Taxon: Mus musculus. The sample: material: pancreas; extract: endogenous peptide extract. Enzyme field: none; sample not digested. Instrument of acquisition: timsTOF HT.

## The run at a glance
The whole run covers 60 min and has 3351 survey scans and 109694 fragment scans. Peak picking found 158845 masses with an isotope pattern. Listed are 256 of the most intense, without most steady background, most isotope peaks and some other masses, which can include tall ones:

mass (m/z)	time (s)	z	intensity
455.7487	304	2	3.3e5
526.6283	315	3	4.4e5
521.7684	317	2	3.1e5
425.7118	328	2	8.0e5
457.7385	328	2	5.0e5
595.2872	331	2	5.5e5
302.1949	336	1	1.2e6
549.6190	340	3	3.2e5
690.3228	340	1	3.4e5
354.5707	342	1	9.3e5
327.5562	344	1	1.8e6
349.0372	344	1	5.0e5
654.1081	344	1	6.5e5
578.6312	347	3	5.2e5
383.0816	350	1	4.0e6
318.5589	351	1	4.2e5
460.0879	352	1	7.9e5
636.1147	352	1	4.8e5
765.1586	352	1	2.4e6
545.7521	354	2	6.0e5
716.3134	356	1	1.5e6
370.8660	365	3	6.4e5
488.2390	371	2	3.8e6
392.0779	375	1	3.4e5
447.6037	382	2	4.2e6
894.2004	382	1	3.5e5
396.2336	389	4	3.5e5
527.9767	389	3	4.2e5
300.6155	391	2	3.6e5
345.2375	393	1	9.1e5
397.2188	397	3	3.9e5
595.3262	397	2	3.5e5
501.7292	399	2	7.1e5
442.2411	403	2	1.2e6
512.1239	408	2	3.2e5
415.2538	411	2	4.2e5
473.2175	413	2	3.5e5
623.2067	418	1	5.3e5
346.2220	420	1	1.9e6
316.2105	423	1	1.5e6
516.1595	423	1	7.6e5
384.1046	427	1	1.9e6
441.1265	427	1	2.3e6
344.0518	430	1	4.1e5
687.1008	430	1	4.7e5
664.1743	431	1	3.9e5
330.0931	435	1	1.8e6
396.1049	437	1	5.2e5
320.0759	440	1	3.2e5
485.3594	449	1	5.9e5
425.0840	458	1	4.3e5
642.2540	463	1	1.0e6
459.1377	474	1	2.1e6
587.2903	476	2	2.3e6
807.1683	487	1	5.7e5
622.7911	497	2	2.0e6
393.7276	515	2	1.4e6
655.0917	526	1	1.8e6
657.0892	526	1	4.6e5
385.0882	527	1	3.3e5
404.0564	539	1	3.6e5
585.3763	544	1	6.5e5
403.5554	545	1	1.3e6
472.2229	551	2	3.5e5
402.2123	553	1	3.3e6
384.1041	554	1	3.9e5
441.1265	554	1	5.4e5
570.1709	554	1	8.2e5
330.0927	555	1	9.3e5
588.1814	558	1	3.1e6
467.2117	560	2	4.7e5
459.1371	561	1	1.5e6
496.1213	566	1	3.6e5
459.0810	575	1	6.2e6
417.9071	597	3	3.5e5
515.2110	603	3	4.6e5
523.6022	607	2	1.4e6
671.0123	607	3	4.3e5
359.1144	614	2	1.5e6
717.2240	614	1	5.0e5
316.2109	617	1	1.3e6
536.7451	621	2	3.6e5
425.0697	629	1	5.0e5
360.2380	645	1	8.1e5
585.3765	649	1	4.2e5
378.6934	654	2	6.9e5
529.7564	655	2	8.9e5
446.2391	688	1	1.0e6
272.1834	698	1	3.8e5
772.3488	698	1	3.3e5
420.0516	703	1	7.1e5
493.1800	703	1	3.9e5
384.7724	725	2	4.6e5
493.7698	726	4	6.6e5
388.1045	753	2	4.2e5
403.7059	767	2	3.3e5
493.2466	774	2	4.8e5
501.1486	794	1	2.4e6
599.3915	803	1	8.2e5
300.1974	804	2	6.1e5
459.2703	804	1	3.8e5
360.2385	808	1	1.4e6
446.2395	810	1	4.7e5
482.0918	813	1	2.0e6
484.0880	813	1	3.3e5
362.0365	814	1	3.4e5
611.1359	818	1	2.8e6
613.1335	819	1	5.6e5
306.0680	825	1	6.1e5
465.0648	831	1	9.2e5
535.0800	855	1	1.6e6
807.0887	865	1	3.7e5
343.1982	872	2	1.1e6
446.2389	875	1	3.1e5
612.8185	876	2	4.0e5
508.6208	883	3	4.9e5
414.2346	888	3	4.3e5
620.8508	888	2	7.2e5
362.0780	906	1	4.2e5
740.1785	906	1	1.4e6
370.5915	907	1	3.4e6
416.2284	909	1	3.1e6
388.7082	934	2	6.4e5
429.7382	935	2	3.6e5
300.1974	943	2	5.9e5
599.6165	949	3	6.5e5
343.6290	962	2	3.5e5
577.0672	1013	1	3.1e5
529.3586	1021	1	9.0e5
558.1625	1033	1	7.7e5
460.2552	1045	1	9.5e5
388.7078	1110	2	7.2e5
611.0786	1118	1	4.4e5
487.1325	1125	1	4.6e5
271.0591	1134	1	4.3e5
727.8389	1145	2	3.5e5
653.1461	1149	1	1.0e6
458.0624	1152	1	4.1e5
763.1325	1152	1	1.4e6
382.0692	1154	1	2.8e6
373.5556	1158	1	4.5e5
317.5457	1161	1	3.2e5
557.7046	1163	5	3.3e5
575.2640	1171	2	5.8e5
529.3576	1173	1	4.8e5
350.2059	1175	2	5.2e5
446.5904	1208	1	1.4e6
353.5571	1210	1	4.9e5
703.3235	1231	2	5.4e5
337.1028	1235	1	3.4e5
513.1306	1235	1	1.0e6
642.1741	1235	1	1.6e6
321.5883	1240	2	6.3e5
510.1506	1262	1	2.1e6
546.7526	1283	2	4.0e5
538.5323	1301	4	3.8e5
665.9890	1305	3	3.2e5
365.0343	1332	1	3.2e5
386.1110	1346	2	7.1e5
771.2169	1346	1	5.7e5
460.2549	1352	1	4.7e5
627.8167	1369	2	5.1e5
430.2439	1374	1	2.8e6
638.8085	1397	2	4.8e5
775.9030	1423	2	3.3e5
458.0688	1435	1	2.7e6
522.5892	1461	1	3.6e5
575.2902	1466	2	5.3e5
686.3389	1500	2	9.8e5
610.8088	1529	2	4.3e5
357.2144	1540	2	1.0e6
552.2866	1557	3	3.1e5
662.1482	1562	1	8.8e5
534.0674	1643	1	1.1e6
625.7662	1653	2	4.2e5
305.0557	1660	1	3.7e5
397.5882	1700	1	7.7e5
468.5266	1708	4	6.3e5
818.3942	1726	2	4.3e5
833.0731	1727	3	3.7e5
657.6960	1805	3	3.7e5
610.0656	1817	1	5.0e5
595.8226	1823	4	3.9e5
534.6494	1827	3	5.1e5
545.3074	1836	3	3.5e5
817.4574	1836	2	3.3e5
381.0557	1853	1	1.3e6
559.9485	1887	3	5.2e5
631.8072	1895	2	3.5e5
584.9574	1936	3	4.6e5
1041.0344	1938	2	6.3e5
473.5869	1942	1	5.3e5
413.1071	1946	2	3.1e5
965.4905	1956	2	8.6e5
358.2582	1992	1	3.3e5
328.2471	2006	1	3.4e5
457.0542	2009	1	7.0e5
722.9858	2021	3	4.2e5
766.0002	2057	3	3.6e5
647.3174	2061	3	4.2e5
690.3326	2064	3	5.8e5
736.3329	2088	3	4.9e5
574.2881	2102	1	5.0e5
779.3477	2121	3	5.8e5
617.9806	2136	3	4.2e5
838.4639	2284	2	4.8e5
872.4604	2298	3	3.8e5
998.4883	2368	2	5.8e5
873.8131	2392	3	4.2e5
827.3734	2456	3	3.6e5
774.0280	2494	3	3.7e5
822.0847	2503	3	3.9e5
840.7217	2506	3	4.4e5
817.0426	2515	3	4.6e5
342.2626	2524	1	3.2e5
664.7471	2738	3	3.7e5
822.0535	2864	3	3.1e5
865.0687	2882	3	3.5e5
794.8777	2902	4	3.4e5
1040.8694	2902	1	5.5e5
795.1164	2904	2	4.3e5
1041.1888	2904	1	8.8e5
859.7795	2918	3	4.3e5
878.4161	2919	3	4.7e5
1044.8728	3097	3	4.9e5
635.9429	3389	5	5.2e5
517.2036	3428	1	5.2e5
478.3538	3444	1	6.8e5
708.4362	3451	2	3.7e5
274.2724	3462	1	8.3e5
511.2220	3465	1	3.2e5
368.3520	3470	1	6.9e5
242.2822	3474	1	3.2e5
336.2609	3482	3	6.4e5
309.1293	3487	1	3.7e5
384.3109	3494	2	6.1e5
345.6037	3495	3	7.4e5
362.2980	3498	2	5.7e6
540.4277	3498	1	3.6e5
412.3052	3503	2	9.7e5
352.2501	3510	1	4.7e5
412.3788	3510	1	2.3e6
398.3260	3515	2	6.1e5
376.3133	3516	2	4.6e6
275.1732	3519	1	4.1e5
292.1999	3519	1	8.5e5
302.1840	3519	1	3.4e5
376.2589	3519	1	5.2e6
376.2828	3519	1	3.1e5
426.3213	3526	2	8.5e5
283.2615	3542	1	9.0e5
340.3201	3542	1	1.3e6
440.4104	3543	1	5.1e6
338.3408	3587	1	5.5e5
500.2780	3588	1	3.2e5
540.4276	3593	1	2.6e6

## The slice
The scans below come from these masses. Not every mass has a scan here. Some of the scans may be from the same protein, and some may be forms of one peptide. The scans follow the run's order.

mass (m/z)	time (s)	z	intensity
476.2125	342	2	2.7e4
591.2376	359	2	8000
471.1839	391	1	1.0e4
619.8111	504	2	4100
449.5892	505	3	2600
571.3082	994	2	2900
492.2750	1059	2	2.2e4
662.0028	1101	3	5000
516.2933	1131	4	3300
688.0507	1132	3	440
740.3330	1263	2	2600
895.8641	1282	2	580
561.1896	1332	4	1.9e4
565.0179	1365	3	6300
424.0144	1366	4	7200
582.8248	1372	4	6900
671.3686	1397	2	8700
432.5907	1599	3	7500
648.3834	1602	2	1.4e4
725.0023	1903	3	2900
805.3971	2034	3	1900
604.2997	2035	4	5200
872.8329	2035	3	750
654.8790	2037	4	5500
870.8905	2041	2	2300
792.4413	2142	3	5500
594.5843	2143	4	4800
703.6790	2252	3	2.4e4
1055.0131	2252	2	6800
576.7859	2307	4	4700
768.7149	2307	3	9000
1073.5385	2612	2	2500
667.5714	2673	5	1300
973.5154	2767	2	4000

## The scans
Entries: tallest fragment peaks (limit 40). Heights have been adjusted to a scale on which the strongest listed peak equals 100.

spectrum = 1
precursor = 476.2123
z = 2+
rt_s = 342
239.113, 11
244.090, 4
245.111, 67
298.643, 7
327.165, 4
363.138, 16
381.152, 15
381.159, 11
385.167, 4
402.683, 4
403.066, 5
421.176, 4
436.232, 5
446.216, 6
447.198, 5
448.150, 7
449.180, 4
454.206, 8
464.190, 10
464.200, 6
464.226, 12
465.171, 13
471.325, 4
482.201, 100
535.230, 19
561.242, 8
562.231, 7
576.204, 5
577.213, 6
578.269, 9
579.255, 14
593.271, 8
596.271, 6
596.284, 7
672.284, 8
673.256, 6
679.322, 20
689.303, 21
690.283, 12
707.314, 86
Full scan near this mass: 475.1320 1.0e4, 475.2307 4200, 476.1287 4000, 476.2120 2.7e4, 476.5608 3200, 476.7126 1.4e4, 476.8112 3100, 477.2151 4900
Peak labels: 239.113 = HT internal, 244.090 = b2, 245.111 = y2, 327.165 = TPQ internal, 363.138 = b3-H2O, 381.152 = b3, 402.683 = b7++, 454.206 = a4, 464.190 = b4-H2O, 464.226 = HTPQ internal, 465.171 = b4-NH3, 482.201 = b4, 561.242 = b5-H2O, 562.231 = b5-NH3, 579.255 = b5, 689.303 = b6-H2O, 690.283 = b6-NH3, 707.314 = b6
Shortlist:
1. NEHTPQPE - fairly confident
From: Kallikrein-1 (Klk1, P15947) (or a close relative)

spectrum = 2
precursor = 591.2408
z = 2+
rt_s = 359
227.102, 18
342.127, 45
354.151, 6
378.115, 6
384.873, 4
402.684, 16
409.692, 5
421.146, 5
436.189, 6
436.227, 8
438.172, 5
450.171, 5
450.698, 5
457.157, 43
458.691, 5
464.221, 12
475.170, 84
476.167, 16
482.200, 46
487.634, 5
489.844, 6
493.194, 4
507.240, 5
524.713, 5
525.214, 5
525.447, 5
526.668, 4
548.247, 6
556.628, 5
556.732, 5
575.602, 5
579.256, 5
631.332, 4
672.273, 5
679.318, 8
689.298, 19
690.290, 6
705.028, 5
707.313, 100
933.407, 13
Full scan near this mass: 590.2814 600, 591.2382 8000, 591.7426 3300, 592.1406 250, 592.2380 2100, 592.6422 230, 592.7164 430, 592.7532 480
Relative to scan 1, the neutral mass is about 230.06 Da heavier. Recurring here: scan 1's b4, b5, b6 and b7++. Shifted by that mass: that scan's y2 to 475.170 (y4 here).
Peak labels: 227.102 = PE internal, 342.127 = PED internal, 378.115 = y3, 402.684 = b7++, 457.157 = y4-H2O, 458.691 = b8-NH3++, 475.170 = y4, 482.200 = b4, 524.713 = b9++, 525.214 = y9-H2O++, 579.256 = b5, 679.318 = a6, 689.298 = b6-H2O, 690.290 = b6-NH3, 707.313 = b6, 933.407 = b8
Shortlist:
1. NEHTPQPEDD - confident
From: Kallikrein-1 (Klk1, P15947) (or a close relative)

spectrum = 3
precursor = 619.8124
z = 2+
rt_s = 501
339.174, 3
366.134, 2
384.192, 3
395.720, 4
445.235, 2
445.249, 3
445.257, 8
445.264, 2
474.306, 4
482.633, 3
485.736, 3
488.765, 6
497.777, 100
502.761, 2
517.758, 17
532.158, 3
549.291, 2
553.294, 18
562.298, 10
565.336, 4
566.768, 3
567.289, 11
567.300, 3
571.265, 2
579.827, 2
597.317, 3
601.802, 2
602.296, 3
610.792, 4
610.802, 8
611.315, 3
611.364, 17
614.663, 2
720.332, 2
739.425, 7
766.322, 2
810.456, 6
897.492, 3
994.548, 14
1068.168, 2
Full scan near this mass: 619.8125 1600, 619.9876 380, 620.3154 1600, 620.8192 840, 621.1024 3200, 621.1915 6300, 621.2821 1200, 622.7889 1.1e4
Peak labels: 384.192 = PSAQ internal, 474.306 = y4, 488.765 = y9-H2O++, 497.777 = y9++, 517.758 = b9++, 553.294 = y10-H2O++, 562.298 = y10++, 567.289 = b10++, 610.802 = precursor-H2O++, 611.364 = y5, 739.425 = y6, 810.456 = y7, 897.492 = y8, 994.548 = y9
Shortlist:
1. DEPSAQHRLVS - confident
From: Kallikrein-1 (Klk1, P15947) (or a close relative)

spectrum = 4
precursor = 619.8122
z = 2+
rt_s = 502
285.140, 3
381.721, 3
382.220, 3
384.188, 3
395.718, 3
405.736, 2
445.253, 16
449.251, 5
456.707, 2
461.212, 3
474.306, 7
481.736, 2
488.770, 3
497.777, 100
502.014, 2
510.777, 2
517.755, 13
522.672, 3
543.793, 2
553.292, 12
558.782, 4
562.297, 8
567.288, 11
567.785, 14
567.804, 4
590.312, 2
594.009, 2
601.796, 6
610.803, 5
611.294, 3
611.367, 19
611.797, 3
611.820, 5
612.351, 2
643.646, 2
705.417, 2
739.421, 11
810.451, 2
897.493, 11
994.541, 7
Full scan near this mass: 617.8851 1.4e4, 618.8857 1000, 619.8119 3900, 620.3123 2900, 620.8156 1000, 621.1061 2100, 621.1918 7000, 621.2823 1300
Same precursor as scan 3 and at about the same time. Shared peaks include that scan's y4, y5, y6, y7, y8, y9, y9++ and y10++.
Peak labels: 384.188 = PSAQ internal, 405.736 = y7++, 449.251 = y8++, 461.212 = b8++, 474.306 = y4, 488.770 = y9-H2O++, 497.777 = y9++, 517.755 = b9++, 553.292 = y10-H2O++, 558.782 = b10-NH3++, 562.297 = y10++, 567.288 = b10++, 567.785 = b10++ isotope, 610.803 = precursor-H2O++, 611.294 = precursor-NH3++, 611.367 = y5, 611.797 = precursor-NH3++ isotope, 739.421 = y6, 810.451 = y7, 897.493 = y8, 994.541 = y9
Shortlist:
1. DEPSAQHRLVS - confident
From: Kallikrein-1 (Klk1, P15947) (or a close relative)

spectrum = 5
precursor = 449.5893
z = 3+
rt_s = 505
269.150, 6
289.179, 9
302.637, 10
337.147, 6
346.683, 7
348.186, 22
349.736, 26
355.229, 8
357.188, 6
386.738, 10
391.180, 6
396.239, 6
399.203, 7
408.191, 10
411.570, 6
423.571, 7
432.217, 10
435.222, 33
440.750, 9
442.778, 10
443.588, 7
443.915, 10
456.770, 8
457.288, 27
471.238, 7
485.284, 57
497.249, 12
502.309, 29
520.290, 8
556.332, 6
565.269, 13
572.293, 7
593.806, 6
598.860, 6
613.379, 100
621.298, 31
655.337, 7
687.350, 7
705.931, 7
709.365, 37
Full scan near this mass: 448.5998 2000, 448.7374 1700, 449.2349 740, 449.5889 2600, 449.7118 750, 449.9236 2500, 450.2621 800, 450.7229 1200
Peak labels: 302.637 = y5-NH3++, 348.186 = y3, 396.239 = b4-H2O, 435.222 = y4, 443.588 = precursor-H2O+++, 443.915 = precursor-NH3+++, 456.770 = b8++, 457.288 = a5, 485.284 = b5, 598.860 = b11-H2O++, 613.379 = b6, 621.298 = y5
Shortlist:
1. LRGSAKIWSKSN - fairly confident
From: COP9 signalosome complex subunit 7a (Cops7a, Q9CZ04)

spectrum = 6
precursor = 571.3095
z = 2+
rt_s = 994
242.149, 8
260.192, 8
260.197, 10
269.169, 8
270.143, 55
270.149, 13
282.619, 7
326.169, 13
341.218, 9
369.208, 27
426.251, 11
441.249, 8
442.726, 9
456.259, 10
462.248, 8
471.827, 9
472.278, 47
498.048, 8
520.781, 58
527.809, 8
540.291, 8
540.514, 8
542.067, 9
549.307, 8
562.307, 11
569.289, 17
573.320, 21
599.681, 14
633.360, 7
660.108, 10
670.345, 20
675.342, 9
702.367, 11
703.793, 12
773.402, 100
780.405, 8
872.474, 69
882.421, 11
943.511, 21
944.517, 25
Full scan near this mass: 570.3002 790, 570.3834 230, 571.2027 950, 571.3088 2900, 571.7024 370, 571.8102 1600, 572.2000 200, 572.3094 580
Peak labels: 242.149 = a3, 260.197 = y2, 270.143 = b3, 326.169 = PDI internal, 341.218 = a4, 369.208 = b4, 472.278 = y4, 520.781 = y10++, 562.307 = precursor-H2O++, 569.289 = b6, 573.320 = y5, 670.345 = b7, 702.367 = y6, 773.402 = y7, 872.474 = y8, 882.421 = b9, 943.511 = y9
Shortlist:
1. TPAVAETPDIK - confident
From: Small ribosomal subunit protein uS7 (Rps5, P97461)

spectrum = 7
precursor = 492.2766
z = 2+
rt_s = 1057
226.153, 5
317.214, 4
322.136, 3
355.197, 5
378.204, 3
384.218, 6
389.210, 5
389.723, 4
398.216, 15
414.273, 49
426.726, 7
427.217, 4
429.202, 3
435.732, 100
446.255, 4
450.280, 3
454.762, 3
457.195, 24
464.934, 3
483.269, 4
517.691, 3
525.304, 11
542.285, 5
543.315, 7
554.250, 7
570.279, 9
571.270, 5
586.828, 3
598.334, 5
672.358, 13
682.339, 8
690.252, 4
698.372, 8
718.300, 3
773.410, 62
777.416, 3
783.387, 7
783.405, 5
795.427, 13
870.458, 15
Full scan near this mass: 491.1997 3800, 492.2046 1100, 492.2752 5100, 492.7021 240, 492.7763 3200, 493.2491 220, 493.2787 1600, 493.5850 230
Peak labels: 355.197 = EPK internal, 378.204 = y7-H2O++, 389.210 = b7-H2O++, 398.216 = b7++, 414.273 = y4, 426.726 = y8-H2O++, 427.217 = y8-NH3++, 435.732 = y8++, 454.762 = b8++, 457.195 = PTEE internal, 483.269 = precursor-H2O++, 525.304 = y5-H2O, 542.285 = a5, 543.315 = y5, 554.250 = PTEEP internal, 570.279 = b5, 672.358 = y6, 682.339 = PTEEPK internal, 773.410 = y7, 777.416 = b7-H2O, 795.427 = b7, 870.458 = y8
Shortlist:
1. LPTEEPKLG - confident
From: Kallikrein-1 (Klk1, P15947) (or a close relative)

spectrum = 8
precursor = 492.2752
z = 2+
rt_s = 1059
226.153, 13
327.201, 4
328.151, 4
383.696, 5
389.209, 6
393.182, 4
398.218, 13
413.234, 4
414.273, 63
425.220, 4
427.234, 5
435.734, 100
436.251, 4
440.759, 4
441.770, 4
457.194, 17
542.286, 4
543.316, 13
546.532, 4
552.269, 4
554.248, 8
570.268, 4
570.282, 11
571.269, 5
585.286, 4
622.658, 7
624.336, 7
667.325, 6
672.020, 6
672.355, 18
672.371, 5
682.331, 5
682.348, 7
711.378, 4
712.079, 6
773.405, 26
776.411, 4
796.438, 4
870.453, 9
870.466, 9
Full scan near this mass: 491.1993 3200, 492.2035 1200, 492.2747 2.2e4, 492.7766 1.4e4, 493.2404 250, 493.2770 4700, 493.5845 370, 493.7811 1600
Same precursor as scan 7 and at about the same time. Shared peaks include that scan's b5, b7++, y4, y5, y6, y7, y8 and y8++.
Peak labels: 328.151 = PTE internal, 389.209 = b7-H2O++, 398.218 = b7++, 414.273 = y4, 435.734 = y8++, 457.194 = PTEE internal, 542.286 = a5, 543.316 = y5, 552.269 = b5-H2O, 554.248 = PTEEP internal, 570.282 = b5, 667.325 = b6, 672.355 = y6, 682.348 = PTEEPK internal, 773.405 = y7, 870.453 = y8
Shortlist:
1. LPTEEPKLG - confident
From: Kallikrein-1 (Klk1, P15947) (or a close relative)

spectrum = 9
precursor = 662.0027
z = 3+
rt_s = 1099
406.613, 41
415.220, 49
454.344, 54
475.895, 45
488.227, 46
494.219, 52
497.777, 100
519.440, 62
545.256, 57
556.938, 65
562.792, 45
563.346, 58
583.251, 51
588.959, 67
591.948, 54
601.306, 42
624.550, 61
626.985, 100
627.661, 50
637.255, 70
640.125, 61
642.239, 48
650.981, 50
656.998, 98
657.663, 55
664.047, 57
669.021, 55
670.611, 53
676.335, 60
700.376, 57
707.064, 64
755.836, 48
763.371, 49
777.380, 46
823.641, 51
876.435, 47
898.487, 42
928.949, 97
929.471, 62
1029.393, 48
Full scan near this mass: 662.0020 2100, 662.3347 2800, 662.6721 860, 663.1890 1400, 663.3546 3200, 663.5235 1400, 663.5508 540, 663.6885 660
Peak labels: 497.777 = y9++, 755.836 = b13++
Shortlist:
1. KNNFLEDEPSAQHRLVS - tentative
From: Kallikrein-1 (Klk1, P15947), if the peptide is right

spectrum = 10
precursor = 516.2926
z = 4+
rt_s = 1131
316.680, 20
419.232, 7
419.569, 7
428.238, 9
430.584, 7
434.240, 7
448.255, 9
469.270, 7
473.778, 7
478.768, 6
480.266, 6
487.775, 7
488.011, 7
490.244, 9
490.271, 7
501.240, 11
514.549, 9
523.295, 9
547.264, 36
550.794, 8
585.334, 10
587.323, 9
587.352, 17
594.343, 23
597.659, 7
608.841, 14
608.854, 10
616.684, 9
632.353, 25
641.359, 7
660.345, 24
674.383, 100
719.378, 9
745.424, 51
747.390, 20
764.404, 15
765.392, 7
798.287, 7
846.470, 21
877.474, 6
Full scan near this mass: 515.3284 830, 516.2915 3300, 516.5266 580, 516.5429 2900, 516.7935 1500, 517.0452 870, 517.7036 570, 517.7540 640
Peak labels: 478.768 = b9-H2O++, 487.775 = b9++, 490.244 = b4, 547.264 = b5, 585.334 = y11-H2O++, 587.352 = y5, 594.343 = y11++, 608.841 = b11++, 632.353 = a6, 660.345 = b6, 674.383 = y6, 745.424 = y7, 747.390 = b7, 846.470 = y8
Shortlist:
1. GFREGLSKVNKTASGRELL - confident
From: Protein GPR108 (Gpr108, Q91WD0)

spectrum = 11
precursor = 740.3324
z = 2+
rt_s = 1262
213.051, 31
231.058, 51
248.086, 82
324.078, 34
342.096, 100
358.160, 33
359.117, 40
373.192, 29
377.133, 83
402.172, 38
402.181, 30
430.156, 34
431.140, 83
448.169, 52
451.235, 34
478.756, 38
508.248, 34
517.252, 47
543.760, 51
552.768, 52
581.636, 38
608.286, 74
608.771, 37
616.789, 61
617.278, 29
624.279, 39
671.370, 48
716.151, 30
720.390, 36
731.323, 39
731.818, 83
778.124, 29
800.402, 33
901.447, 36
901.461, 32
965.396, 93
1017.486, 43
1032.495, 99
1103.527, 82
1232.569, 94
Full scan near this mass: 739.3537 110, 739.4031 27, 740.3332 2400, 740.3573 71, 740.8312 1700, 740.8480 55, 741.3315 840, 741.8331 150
Peak labels: 231.058 = y2-NH3, 248.086 = y2, 359.117 = y3-H2O, 377.133 = y3, 402.181 = b3, 430.156 = y4-H2O, 431.140 = y4-NH3, 448.169 = y4, 451.235 = b7++, 543.760 = b9-NH3++, 608.286 = b10-NH3++, 616.789 = b10++, 624.279 = y10-NH3++, 671.370 = b5, 731.323 = precursor-H2O++, 731.818 = precursor-NH3++, 800.402 = b6, 901.447 = b7, 965.396 = y8, 1032.495 = b8, 1103.527 = b9, 1232.569 = b10
Shortlist:
1. NTWIRETMAEND - confident
From: Kallikrein-1 (Klk1, P15947)

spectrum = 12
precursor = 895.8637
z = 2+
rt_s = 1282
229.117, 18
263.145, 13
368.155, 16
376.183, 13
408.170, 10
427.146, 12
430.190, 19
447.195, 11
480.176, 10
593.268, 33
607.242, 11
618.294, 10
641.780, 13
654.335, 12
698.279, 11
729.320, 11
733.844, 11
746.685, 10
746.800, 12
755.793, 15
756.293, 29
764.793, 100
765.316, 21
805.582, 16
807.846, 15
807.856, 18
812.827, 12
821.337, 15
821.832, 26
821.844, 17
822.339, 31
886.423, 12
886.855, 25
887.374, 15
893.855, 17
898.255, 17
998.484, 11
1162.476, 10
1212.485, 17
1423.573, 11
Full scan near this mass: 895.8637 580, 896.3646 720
Peak labels: 229.117 = DL internal, 263.145 = y2, 368.155 = b3, 447.195 = b4-H2O, 480.176 = DYSN internal, 593.268 = b5, 698.279 = b12-H2O++, 755.793 = b13-H2O++, 756.293 = b13-NH3++, 764.793 = b13++, 812.827 = b14-NH3++, 821.337 = b14++, 821.832 = b14++ isotope, 821.844 = b14++ isotope, 822.339 = y14-H2O++, 886.855 = precursor-H2O++, 1212.485 = b10, 1423.573 = y12
Shortlist:
1. EHTPQPEDDYSNDLM - fairly confident
From: Kallikrein-1 (Klk1, P15947) (or a close relative)

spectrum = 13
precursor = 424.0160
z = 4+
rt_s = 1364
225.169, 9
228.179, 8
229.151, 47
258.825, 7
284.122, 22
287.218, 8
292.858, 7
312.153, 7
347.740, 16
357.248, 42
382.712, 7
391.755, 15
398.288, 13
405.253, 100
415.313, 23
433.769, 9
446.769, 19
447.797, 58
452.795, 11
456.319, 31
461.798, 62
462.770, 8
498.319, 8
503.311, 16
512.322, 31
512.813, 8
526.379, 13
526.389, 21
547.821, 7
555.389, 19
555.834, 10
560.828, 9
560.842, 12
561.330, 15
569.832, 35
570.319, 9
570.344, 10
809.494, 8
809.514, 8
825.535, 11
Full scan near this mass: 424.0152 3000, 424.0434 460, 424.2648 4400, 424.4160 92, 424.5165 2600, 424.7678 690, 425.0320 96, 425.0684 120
Peak labels: 229.151 = y2, 284.122 = PAD internal, 347.740 = b6++, 357.248 = y3, 398.288 = b3, 405.253 = b7++, 433.769 = y8-H2O++, 452.795 = b8-H2O++, 456.319 = y4, 461.798 = b8++, 503.311 = b9-H2O++, 512.322 = b9++, 526.379 = b4, 555.389 = y5, 560.828 = b10-H2O++, 561.330 = b10-NH3++, 569.832 = b10++, 809.494 = b7
Shortlist:
1. RLKKPADITDVVKPI - confident
From: Kallikrein-1 (Klk1, P15947) (or a close relative)

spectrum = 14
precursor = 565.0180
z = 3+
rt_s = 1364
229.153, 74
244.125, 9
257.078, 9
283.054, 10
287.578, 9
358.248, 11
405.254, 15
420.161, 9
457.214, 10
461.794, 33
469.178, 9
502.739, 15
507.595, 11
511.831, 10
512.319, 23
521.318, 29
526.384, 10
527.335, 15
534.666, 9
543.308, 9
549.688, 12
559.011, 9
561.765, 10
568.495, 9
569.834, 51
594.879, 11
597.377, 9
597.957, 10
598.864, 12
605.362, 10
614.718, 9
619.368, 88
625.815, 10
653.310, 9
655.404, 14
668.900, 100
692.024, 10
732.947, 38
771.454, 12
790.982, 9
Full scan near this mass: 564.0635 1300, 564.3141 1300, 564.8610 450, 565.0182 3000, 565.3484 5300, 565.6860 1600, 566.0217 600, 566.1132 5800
The same neutral mass as scan 13, at another charge and at about the same time. Recurring here: that scan's b4, b7++, b8++, b9++, b10++ and y2.
Peak labels: 229.153 = y2, 405.254 = b7++, 461.794 = b8++, 512.319 = b9++, 526.384 = b4, 559.011 = precursor-H2O+++, 569.834 = b10++, 619.368 = b11++, 668.900 = b12++, 732.947 = b13++, 771.454 = y7
Shortlist:
1. RLKKPADITDVVKPI - confident
From: Kallikrein-1 (Klk1, P15947) (or a close relative)

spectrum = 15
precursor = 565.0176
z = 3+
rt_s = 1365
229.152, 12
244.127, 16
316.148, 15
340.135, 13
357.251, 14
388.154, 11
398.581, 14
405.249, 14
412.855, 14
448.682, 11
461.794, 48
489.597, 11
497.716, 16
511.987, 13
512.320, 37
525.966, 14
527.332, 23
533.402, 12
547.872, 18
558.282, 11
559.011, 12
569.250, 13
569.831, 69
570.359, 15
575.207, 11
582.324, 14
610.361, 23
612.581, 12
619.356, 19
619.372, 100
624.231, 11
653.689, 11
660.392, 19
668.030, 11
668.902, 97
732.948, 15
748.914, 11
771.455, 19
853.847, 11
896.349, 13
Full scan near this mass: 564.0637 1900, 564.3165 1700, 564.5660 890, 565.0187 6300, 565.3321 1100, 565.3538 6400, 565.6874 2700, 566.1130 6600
Same precursor as scan 14 and at about the same time. Shared peaks include that scan's b8++, b9++, b10++, b11++, b12++, b13++, y2 and y7.
Peak labels: 229.152 = y2, 316.148 = TDV internal, 357.251 = y3, 405.249 = b7++, 461.794 = b8++, 512.320 = b9++, 559.011 = precursor-H2O+++, 569.831 = b10++, 610.361 = b11-H2O++, 619.372 = b11++, 660.392 = b12-NH3++, 668.902 = b12++, 732.948 = b13++, 771.455 = y7
Shortlist:
1. RLKKPADITDVVKPI - confident
From: Kallikrein-1 (Klk1, P15947) (or a close relative)

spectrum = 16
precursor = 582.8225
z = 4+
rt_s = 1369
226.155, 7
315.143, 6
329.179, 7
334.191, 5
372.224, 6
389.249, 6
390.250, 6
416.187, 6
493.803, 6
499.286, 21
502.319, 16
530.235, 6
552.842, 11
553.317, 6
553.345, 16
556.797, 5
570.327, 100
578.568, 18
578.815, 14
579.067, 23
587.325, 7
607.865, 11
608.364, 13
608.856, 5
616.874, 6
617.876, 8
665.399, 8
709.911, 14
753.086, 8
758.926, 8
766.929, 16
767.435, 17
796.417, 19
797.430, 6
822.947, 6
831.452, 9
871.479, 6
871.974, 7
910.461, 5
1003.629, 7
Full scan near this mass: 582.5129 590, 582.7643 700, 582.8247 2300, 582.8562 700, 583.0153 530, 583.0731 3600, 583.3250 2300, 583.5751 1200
Peak labels: 226.155 = PK internal, 315.143 = WQ internal, 329.179 = KEA internal, 334.191 = b7++, 372.224 = y3-NH3, 389.249 = y3, 493.803 = y8-NH3++, 499.286 = b5, 502.319 = y8++, 530.235 = NWQT internal, 552.842 = y9++, 570.327 = b6, 578.568 = precursor-NH3++++, 578.815 = precursor-NH3++++ isotope, 579.067 = precursor-NH3++++ 2nd isotope, 607.865 = y10-H2O++, 608.364 = y10-NH3++, 616.874 = y10++, 665.399 = y5, 709.911 = y11++, 753.086 = y19+++, 766.929 = y12++, 767.435 = y12++ isotope, 796.417 = b8, 822.947 = y13-NH3++, 831.452 = y13++, 871.479 = y14-NH3++, 871.974 = y14-NH3++ isotope, 910.461 = b9, 1003.629 = y8
Shortlist:
1. AGLKEAPENWQTPKIYLKNK - confident
From: Small ribosomal subunit protein mS38 (Aurkaip1, Q9DCJ7)

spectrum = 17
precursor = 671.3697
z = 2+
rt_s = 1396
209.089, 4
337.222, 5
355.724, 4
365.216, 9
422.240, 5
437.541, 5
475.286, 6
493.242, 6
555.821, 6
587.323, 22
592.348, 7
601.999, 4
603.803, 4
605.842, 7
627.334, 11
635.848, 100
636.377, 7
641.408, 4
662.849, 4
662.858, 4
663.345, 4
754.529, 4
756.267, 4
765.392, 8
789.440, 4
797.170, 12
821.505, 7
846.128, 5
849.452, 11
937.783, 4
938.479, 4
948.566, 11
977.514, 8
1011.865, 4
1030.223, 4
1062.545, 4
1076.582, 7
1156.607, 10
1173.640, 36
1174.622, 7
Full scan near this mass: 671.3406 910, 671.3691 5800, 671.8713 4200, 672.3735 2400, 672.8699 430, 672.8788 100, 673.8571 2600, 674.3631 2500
Peak labels: 337.222 = a4, 365.216 = b4, 422.240 = PPVQ internal, 493.242 = y5, 587.323 = y11++, 627.334 = y12-NH3++, 635.848 = y12++, 662.858 = precursor-NH3++, 849.452 = y8, 948.566 = b9, 977.514 = y9, 1076.582 = y10, 1156.607 = y11-NH3, 1173.640 = y11
Shortlist:
1. APPVQSRIVGGFN - confident
From: Kallikrein-1 (Klk1, P15947) (or a close relative)

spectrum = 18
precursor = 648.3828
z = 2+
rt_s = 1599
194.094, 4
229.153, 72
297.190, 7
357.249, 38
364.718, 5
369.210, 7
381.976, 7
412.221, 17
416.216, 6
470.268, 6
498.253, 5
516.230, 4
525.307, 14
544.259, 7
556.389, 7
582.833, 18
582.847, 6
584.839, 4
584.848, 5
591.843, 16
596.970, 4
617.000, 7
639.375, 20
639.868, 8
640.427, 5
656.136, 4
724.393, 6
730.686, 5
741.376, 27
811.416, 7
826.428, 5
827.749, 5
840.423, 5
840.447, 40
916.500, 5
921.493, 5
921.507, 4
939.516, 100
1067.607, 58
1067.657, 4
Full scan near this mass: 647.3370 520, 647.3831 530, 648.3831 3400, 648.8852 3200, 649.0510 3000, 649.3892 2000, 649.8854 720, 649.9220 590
Against scan 15, this peptide measures about 397.28 Da lighter. Recurring here: that scan's y2 and y3. Moved by the same mass, divided by the ion's charge: that scan's b12++ to 470.268 (b9++ here).
Peak labels: 229.153 = y2, 297.190 = b3, 357.249 = y3, 412.221 = b4, 470.268 = b9++, 498.253 = PADIT internal, 525.307 = b5, 582.833 = b11++, 639.375 = precursor-H2O++, 639.868 = precursor-NH3++, 741.376 = b7, 840.447 = b8, 921.507 = b9-H2O, 939.516 = b9, 1067.607 = b10
Shortlist:
1. KPADITDVVKPI - confident
From: Kallikrein-1 (Klk1, P15947) (or a close relative)

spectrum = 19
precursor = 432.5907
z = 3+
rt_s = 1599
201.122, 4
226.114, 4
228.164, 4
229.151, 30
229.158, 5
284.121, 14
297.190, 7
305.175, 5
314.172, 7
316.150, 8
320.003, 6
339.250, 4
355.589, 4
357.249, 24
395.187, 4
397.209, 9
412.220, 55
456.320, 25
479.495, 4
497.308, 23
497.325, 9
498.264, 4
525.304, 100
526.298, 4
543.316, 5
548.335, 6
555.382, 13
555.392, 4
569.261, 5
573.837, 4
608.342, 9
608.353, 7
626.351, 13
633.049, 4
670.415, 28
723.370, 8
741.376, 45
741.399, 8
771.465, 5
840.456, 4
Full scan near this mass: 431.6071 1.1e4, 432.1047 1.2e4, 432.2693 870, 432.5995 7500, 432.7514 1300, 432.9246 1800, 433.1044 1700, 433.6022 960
The same neutral mass as scan 18, at another charge and at about the same time. Recurring here: that scan's b3, b4, b5, b7, b8, y2 and y3.
Peak labels: 229.158 = y2, 297.190 = b3, 314.172 = DVV internal, 316.150 = TDV internal, 357.249 = y3, 395.187 = b4-NH3, 397.209 = PADI internal, 412.220 = b4, 456.320 = y4, 497.308 = a5, 525.304 = b5, 555.382 = y5, 573.837 = b11-H2O++, 608.342 = b6-H2O, 626.351 = b6, 670.415 = y6, 723.370 = b7-H2O, 741.376 = b7, 771.465 = y7, 840.456 = b8
Shortlist:
1. KPADITDVVKPI - confident
From: Kallikrein-1 (Klk1, P15947) (or a close relative)

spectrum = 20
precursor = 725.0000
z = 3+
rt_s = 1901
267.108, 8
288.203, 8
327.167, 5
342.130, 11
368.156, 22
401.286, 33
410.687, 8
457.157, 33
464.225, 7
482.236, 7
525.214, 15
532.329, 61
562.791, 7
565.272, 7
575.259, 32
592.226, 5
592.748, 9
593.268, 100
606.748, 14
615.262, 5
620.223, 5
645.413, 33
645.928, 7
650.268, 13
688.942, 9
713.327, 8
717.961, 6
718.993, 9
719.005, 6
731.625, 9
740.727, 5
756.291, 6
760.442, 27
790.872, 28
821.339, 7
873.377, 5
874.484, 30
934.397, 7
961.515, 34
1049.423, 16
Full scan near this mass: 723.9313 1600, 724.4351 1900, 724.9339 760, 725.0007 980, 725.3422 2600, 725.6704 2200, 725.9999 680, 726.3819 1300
Relative to scan 12, the neutral mass is about 382.27 Da heavier. Shared peaks include that scan's b3, b5 and b14++. Moved by the same mass: scan 12's y2 to 645.413 (y5 here).
Peak labels: 267.108 = b2, 288.203 = y2, 327.167 = TPQ internal, 342.130 = PED internal, 368.156 = b3, 401.286 = y3, 457.157 = PEDD internal, 464.225 = HTPQ internal, 525.214 = b9++, 532.329 = y4, 562.791 = y9++, 565.272 = a5, 575.259 = b5-H2O, 593.268 = b5, 606.748 = b10++, 620.223 = PEDDY internal, 645.413 = y5, 650.268 = b11++, 718.993 = precursor-H2O+++, 756.291 = b13-NH3++, 760.442 = y6, 790.872 = y13++, 821.339 = b14++, 874.484 = y7, 934.397 = b8, 961.515 = y8, 1049.423 = b9
Shortlist:
1. EHTPQPEDDYSNDLMLLR - confident
From: Kallikrein-1 (Klk1, P15947) (or a close relative)

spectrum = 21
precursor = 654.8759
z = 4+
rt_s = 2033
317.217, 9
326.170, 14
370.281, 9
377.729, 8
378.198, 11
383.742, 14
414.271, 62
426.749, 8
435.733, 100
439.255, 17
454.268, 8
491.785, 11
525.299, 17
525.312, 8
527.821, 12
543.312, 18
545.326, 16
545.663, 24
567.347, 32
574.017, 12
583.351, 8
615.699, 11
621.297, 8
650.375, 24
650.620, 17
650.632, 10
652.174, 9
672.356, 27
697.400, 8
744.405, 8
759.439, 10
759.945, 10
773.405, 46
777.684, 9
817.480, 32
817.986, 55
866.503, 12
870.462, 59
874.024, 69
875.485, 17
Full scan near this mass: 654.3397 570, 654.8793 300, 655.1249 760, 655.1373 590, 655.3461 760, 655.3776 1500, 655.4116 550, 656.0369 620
Against scan 7, this peptide measures about 1632.94 Da heavier. The peaks in common include scan 7's y4, y5, y6, y7, y8 and y8++.
Peak labels: 317.217 = y3, 326.170 = PID internal, 370.281 = b3, 378.198 = y7-H2O++, 383.742 = b7++, 414.271 = y4, 435.733 = y8++, 439.255 = PIDL internal, 454.268 = KPID internal, 491.785 = b9++, 525.299 = y5-H2O, 543.312 = y5, 545.326 = b15+++, 545.663 = b15+++ isotope, 650.375 = precursor-H2O++++, 650.620 = precursor-NH3++++, 650.632 = precursor-H2O++++ isotope, 672.356 = y6, 759.439 = y14-H2O++, 759.945 = y14-H2O++ isotope, 773.405 = y7, 817.480 = b15++, 817.986 = y15++, 870.462 = y8, 874.024 = b16++, 875.485 = y16++
Shortlist:
1. LKKPADITDVVKPIDLPTEEPKLG - fairly confident
From: Kallikrein-1 (Klk1, P15947) (or a close relative)

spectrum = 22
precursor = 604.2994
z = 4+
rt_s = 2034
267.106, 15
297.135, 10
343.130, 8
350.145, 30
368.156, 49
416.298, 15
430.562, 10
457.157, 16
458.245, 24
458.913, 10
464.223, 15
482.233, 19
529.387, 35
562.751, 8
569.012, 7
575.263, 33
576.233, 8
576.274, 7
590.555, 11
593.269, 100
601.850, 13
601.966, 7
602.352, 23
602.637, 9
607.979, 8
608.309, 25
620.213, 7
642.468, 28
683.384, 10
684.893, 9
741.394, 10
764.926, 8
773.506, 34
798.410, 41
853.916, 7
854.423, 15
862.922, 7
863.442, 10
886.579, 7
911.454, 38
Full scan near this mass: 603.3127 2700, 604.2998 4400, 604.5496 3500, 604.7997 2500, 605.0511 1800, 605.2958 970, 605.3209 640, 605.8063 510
Relative to scan 20, this peptide measures about 241.19 Da heavier. The peaks in common include scan 20's b2, b3 and b5. Moved by the same mass, divided by the ion's charge: scan 20's y2 to 529.387 (y4 here), y3 to 642.468 (y5 here), y4 to 773.506 (y6 here), y9++ to 683.384 (y11++ here), y13++ to 911.454 (y15++ here).
Peak labels: 267.106 = b2, 297.135 = b5++, 350.145 = b3-H2O, 368.156 = b3, 416.298 = y3, 457.157 = PEDD internal, 464.223 = HTPQ internal, 529.387 = y4, 575.263 = b5-H2O, 576.233 = b5-NH3, 593.269 = b5, 601.850 = y10++, 607.979 = y15+++, 642.468 = y5, 683.384 = y11++, 773.506 = y6, 798.410 = y13++, 853.916 = y14-H2O++, 854.423 = y14-NH3++, 862.922 = y14++, 886.579 = y7, 911.454 = y15++
Shortlist:
1. EHTPQPEDDYSNDLMLLRLK - confident
From: Kallikrein-1 (Klk1, P15947) (or a close relative)

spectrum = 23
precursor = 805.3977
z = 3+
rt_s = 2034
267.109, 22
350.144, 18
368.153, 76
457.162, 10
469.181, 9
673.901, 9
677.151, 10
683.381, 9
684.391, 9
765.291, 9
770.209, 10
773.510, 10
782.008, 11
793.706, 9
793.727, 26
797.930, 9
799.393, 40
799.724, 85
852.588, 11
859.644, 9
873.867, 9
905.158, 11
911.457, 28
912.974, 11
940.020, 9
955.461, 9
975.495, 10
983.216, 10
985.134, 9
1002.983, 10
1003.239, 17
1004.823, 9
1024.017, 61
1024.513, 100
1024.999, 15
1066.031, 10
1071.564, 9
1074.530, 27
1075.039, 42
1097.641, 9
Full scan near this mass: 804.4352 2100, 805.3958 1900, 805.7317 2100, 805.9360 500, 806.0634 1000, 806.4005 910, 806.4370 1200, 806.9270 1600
The same neutral mass as scan 22, at another charge and at about the same time. Recurring here: that scan's b2, b3, y6, y11++ and y15++.
Peak labels: 267.109 = b2, 350.144 = b3-H2O, 368.153 = b3, 683.381 = y11++, 773.510 = y6, 799.393 = precursor-H2O+++, 799.724 = precursor-NH3+++, 911.457 = y15++, 975.495 = y16++, 1024.017 = y17++, 1024.513 = y17++ isotope, 1066.031 = y18-NH3++, 1074.530 = y18++, 1075.039 = y18++ isotope, 1097.641 = y9-H2O
Shortlist:
1. EHTPQPEDDYSNDLMLLRLK - fairly confident
From: Kallikrein-1 (Klk1, P15947) (or a close relative)

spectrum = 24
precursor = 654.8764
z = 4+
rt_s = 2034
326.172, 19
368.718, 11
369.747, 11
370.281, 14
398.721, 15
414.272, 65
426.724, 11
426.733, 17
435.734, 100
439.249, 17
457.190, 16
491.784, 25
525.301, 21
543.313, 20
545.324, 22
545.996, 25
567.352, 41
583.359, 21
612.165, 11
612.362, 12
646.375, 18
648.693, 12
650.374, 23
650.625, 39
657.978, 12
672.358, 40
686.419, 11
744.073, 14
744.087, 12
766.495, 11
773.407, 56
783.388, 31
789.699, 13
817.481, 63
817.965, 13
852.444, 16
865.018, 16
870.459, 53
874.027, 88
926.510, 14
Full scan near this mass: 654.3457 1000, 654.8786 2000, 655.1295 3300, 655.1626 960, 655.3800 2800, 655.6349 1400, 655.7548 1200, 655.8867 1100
Same precursor as scan 21 and at about the same time. Recurring here: scan 21's b15+++, b16++, y4, y5, y6, y7, y8 and y8++.
Peak labels: 326.172 = PID internal, 370.281 = b3, 414.272 = y4, 426.724 = y8-H2O++, 435.734 = y8++, 491.784 = b9++, 525.301 = y5-H2O, 543.313 = y5, 545.324 = b15+++, 650.374 = precursor-H2O++++, 650.625 = precursor-NH3++++, 672.358 = y6, 773.407 = y7, 817.481 = b15++, 852.444 = y8-H2O, 865.018 = b16-H2O++, 870.459 = y8, 874.027 = b16++
Shortlist:
1. LKKPADITDVVKPIDLPTEEPKLG - fairly confident
From: Kallikrein-1 (Klk1, P15947) (or a close relative)

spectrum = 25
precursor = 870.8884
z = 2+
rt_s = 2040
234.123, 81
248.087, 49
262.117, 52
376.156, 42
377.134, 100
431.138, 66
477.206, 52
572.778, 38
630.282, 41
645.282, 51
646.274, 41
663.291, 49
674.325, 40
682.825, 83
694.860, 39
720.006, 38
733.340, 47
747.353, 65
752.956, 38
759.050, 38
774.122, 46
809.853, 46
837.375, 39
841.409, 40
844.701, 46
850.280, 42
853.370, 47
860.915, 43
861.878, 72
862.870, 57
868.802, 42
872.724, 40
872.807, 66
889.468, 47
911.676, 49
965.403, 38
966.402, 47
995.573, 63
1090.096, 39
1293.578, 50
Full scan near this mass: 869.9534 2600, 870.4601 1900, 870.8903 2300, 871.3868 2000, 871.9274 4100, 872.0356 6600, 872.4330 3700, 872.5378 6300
Compared with scan 11, this peptide measures about 261.11 Da heavier. The peaks in common include that scan's y2, y3 and y8. Shifted by that mass, divided by the ion's charge: scan 11's b3 to 663.291 (b5 here), b10++ to 747.353 (b12++ here).
Peak labels: 234.123 = a2, 248.087 = y2, 262.117 = b2, 376.156 = b3, 377.134 = y3, 431.138 = y4-NH3, 477.206 = b4, 572.778 = b9-H2O++, 645.282 = b5-H2O, 646.274 = b5-NH3, 663.291 = b5, 682.825 = b11++, 747.353 = b12++, 861.878 = precursor-H2O++, 965.403 = y8, 966.402 = y8 isotope
Shortlist:
1. NFNTWIRETMAEND - confident
From: Kallikrein-1 (Klk1, P15947)

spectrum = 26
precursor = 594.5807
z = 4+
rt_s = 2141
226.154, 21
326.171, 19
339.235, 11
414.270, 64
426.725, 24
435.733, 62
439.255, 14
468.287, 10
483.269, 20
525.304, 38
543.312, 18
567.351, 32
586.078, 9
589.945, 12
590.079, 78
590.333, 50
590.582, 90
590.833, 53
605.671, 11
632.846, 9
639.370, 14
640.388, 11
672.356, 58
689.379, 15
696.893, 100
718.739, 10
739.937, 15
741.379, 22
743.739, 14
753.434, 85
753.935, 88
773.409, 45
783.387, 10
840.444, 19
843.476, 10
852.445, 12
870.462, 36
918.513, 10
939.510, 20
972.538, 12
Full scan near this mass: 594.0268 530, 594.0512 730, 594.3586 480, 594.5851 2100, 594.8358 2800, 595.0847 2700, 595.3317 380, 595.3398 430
Against scan 21, this peptide measures about 241.18 Da lighter. The peaks in common include that scan's y4, y5, y6, y7, y8 and y8++. Moved by the same mass, divided by the ion's charge: scan 21's b15++ to 696.893 (b13++ here), b16++ to 753.434 (b14++ here).
Peak labels: 226.154 = b2, 326.171 = PID internal, 414.270 = y4, 426.725 = y8-H2O++, 435.733 = y8++, 439.255 = PIDL internal, 483.269 = y9-H2O++, 525.304 = b5, 543.312 = y5, 590.079 = precursor-H2O++++, 590.333 = precursor-NH3++++, 590.582 = precursor-NH3++++ isotope, 590.833 = precursor-NH3++++ 2nd isotope, 639.370 = b12++, 672.356 = y6, 696.893 = b13++, 741.379 = b7, 753.434 = b14++, 753.935 = b14++ isotope, 773.409 = y7, 840.444 = b8, 843.476 = b16-H2O++, 852.445 = y8-H2O, 870.462 = y8, 939.510 = b9, 972.538 = b18-H2O++
Shortlist:
1. KPADITDVVKPIDLPTEEPKLG - confident
From: Kallikrein-1 (Klk1, P15947) (or a close relative)

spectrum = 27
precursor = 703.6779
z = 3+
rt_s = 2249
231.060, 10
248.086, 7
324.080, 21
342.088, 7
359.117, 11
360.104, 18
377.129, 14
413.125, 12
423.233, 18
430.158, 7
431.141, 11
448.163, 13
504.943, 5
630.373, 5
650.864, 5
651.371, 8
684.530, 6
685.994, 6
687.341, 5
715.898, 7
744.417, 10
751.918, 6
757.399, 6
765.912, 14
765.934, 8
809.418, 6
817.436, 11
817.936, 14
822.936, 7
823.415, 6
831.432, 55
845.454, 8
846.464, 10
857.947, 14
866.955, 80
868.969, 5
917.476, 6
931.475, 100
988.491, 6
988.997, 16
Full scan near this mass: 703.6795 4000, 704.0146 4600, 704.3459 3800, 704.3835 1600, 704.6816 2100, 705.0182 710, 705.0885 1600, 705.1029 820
Relative to scan 25, this peptide measures about 368.25 Da heavier. The peaks in common include scan 25's y2 and y3. Moved by the same mass, divided by the ion's charge: scan 25's b2 to 630.373 (b5 here), b3 to 744.417 (b6 here), b4 to 845.454 (b7 here), b11++ to 866.955 (b14++ here), b12++ to 931.475 (b15++ here).
Peak labels: 231.060 = y2-NH3, 248.086 = y2, 359.117 = y3-H2O, 360.104 = y3-NH3, 377.129 = y3, 423.233 = b7++, 430.158 = y4-H2O, 431.141 = y4-NH3, 448.163 = y4, 630.373 = b5, 650.864 = b10++, 651.371 = b10++ isotope, 744.417 = b6, 757.399 = b12-NH3++, 765.912 = b12++, 831.432 = b13++, 845.454 = b7, 857.947 = b14-H2O++, 866.955 = b14++, 931.475 = b15++, 988.491 = b16++
Shortlist:
1. RVLNFNTWIRETMAEND - confident
From: Kallikrein-1 (Klk1, P15947)

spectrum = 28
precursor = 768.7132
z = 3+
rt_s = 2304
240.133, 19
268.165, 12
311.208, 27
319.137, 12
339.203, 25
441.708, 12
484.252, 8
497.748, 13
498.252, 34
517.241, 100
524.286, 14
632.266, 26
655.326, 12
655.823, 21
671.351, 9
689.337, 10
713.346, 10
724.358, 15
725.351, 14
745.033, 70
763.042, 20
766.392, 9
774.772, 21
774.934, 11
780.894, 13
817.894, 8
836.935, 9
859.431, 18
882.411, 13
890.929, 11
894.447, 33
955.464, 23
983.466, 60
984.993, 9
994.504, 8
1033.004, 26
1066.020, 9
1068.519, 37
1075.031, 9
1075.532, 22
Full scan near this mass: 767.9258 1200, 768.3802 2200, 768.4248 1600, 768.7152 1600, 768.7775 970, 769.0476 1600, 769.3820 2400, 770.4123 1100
Peak labels: 240.133 = b3, 268.165 = PAV internal, 311.208 = a4, 319.137 = y2, 339.203 = b4, 441.708 = y7++, 497.748 = b9++, 498.252 = y8++, 517.241 = y4, 524.286 = b6, 632.266 = y5, 655.326 = b12++, 655.823 = y11++, 671.351 = b7, 724.358 = y12++, 745.033 = y19+++, 763.042 = precursor-NH3+++, 836.935 = b15++, 882.411 = y7, 890.929 = y14++, 894.447 = b16++, 983.466 = y16++, 984.993 = b18-NH3++, 1033.004 = y17++, 1066.020 = b19-H2O++, 1068.519 = y18++, 1075.031 = b19++
Shortlist:
1. APAVGQFWHVTDLHLDPTYH - confident
From: Cyclic GMP-AMP phosphodiesterase SMPDL3A (Smpdl3a, P70158)

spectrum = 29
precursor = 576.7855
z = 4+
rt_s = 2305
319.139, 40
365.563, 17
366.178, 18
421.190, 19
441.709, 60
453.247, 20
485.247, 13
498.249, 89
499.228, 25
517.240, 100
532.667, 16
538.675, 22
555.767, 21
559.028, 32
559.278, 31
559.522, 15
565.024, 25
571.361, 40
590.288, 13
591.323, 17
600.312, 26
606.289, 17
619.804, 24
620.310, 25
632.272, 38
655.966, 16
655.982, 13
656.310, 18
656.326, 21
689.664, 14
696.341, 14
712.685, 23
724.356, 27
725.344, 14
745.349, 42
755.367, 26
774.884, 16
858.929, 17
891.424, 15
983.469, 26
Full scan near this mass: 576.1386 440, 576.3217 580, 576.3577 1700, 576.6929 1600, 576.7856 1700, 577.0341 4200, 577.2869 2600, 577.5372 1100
Same neutral mass as scan 28, in a different charge state and at about the same time. Shared peaks include that scan's y2, y4, y5, y7++, y8++, y12++ and y16++.
Peak labels: 319.139 = y2, 366.178 = DLH internal, 441.709 = y7++, 453.247 = PAVGQ internal, 498.249 = y8++, 499.228 = y4-H2O, 517.240 = y4, 555.767 = y9++, 559.028 = y19++++, 559.278 = y19++++ isotope, 600.312 = PAVGQF internal, 606.289 = y10++, 632.272 = y5, 655.982 = y16+++, 656.310 = y16+++ isotope, 712.685 = y18+++, 724.356 = y12++, 745.349 = y6, 983.469 = y16++
Shortlist:
1. APAVGQFWHVTDLHLDPTYH - confident
From: Cyclic GMP-AMP phosphodiesterase SMPDL3A (Smpdl3a, P70158)

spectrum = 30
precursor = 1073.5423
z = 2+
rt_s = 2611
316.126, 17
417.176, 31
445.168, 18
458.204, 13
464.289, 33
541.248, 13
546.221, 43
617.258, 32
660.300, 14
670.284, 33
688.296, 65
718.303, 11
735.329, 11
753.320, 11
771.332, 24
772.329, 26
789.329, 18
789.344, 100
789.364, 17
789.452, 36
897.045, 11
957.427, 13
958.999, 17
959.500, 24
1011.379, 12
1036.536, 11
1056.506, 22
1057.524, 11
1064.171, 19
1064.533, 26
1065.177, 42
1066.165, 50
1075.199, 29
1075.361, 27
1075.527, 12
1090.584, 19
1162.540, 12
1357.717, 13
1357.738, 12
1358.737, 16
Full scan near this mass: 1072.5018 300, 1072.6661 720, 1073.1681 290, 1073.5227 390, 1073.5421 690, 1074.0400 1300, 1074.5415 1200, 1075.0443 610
Peak labels: 417.176 = b3, 458.204 = WEAA internal, 464.289 = y4, 546.221 = b4, 617.258 = b5, 660.300 = a6, 670.284 = b6-H2O, 688.296 = b6, 771.332 = b7-H2O, 789.344 = b7, 789.452 = y7, 957.427 = b9, 1056.506 = b10, 1064.533 = precursor-H2O++, 1090.584 = y10, 1357.738 = y13, 1358.737 = y13 isotope
Shortlist:
1. TEWEAATPAVAETPDIKLFG - fairly confident
From: Small ribosomal subunit protein uS7 (Rps5, P97461)

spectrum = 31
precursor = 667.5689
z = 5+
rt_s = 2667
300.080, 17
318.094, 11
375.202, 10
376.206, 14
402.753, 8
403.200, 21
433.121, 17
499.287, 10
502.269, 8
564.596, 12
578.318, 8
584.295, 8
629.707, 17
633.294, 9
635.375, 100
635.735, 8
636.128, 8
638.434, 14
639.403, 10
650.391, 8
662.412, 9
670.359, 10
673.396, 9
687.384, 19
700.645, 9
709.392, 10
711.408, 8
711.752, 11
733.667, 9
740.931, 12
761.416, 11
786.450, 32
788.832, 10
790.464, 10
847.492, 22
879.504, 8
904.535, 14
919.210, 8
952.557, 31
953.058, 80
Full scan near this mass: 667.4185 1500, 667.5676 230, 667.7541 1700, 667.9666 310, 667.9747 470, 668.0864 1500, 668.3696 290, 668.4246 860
Peak labels: -
Shortlist: no confident match

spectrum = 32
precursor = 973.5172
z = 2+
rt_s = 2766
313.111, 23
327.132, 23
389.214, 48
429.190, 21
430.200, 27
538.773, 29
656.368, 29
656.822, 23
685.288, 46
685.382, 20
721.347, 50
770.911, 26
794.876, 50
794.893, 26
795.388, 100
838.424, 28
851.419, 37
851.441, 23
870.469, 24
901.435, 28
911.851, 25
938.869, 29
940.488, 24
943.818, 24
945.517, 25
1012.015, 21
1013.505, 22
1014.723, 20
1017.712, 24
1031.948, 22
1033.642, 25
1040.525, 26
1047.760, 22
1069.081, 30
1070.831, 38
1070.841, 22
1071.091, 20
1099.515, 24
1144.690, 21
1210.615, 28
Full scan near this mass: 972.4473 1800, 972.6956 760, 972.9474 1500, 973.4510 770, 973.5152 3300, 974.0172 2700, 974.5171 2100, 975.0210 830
Peak labels: 429.190 = b4, 656.368 = b6, 721.347 = b13++, 794.876 = b14++, 851.419 = b15++
Shortlist:
1. [+42.0106]-SAEVKVTGQNQEQFLLL - fairly confident
From: COP9 signalosome complex subunit 7a (Cops7a, Q9CZ04)

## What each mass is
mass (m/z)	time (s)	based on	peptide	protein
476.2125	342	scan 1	NEHTPQPE	Klk1 (or a close relative)
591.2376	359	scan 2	NEHTPQPEDD	Klk1 (or a close relative)
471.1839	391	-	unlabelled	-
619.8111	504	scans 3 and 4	DEPSAQHRLVS	Klk1 (or a close relative)
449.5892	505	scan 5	LRGSAKIWSKSN	Cops7a
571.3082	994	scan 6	TPAVAETPDIK	Rps5
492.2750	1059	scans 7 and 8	LPTEEPKLG	Klk1 (or a close relative)
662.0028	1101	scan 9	KNNFLEDEPSAQHRLVS (uncertain)	Klk1, if the peptide is right
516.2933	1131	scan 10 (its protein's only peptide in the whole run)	GFREGLSKVNKTASGRELL	Gpr108 (rests on one peptide)
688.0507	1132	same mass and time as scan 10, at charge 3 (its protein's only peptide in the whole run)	GFREGLSKVNKTASGRELL	Gpr108 (rests on one peptide)
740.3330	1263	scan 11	NTWIRETMAEND	Klk1
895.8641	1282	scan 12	EHTPQPEDDYSNDLM	Klk1 (or a close relative)
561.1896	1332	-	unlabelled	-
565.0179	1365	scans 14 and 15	RLKKPADITDVVKPI	Klk1 (or a close relative)
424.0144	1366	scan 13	RLKKPADITDVVKPI	Klk1 (or a close relative)
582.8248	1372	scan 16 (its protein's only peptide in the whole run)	AGLKEAPENWQTPKIYLKNK	Aurkaip1 (rests on one peptide)
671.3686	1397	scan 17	APPVQSRIVGGFN	Klk1 (or a close relative)
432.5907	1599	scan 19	KPADITDVVKPI	Klk1 (or a close relative)
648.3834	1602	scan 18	KPADITDVVKPI	Klk1 (or a close relative)
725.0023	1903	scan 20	EHTPQPEDDYSNDLMLLR	Klk1 (or a close relative)
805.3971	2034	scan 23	EHTPQPEDDYSNDLMLLRLK	Klk1 (or a close relative)
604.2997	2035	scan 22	EHTPQPEDDYSNDLMLLRLK	Klk1 (or a close relative)
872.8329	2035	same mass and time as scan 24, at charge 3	LKKPADITDVVKPIDLPTEEPKLG	Klk1 (or a close relative)
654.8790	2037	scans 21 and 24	LKKPADITDVVKPIDLPTEEPKLG	Klk1 (or a close relative)
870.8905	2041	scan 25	NFNTWIRETMAEND	Klk1
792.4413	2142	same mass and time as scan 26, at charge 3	KPADITDVVKPIDLPTEEPKLG	Klk1 (or a close relative)
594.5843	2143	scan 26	KPADITDVVKPIDLPTEEPKLG	Klk1 (or a close relative)
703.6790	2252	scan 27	RVLNFNTWIRETMAEND	Klk1
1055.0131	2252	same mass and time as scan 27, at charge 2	RVLNFNTWIRETMAEND	Klk1
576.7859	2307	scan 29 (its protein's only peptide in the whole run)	APAVGQFWHVTDLHLDPTYH	Smpdl3a (rests on one peptide)
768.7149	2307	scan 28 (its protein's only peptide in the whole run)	APAVGQFWHVTDLHLDPTYH	Smpdl3a (rests on one peptide)
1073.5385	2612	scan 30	TEWEAATPAVAETPDIKLFG	Rps5
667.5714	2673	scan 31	unlabelled	-
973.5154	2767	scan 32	[+42.0106]-SAEVKVTGQNQEQFLLL	Cops7a

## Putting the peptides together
- Scans 1, 2, 3, 4, 7, 8, 11, 12, 13, 14, 15, 17, 18, 19, 20, 21, 22, 23, 24, 25, 26 and 27: 15 peptides of Kallikrein-1 (Klk1, P15947). These scans cover residues 18-30, 83-93, 107-149 and 245-261 of its 261 residues. 12 of the peptides could also come from a close relative. Scan 9 may belong here too.
- Scans 5 and 32: 2 peptides of COP9 signalosome complex subunit 7a (Cops7a, Q9CZ04). These scans cover residues 2-18 and 264-275 of its 275 residues.
- Scans 6 and 30: 2 peptides of Small ribosomal subunit protein uS7 (Rps5, P97461). These scans cover residues 2-21 of its 204 residues.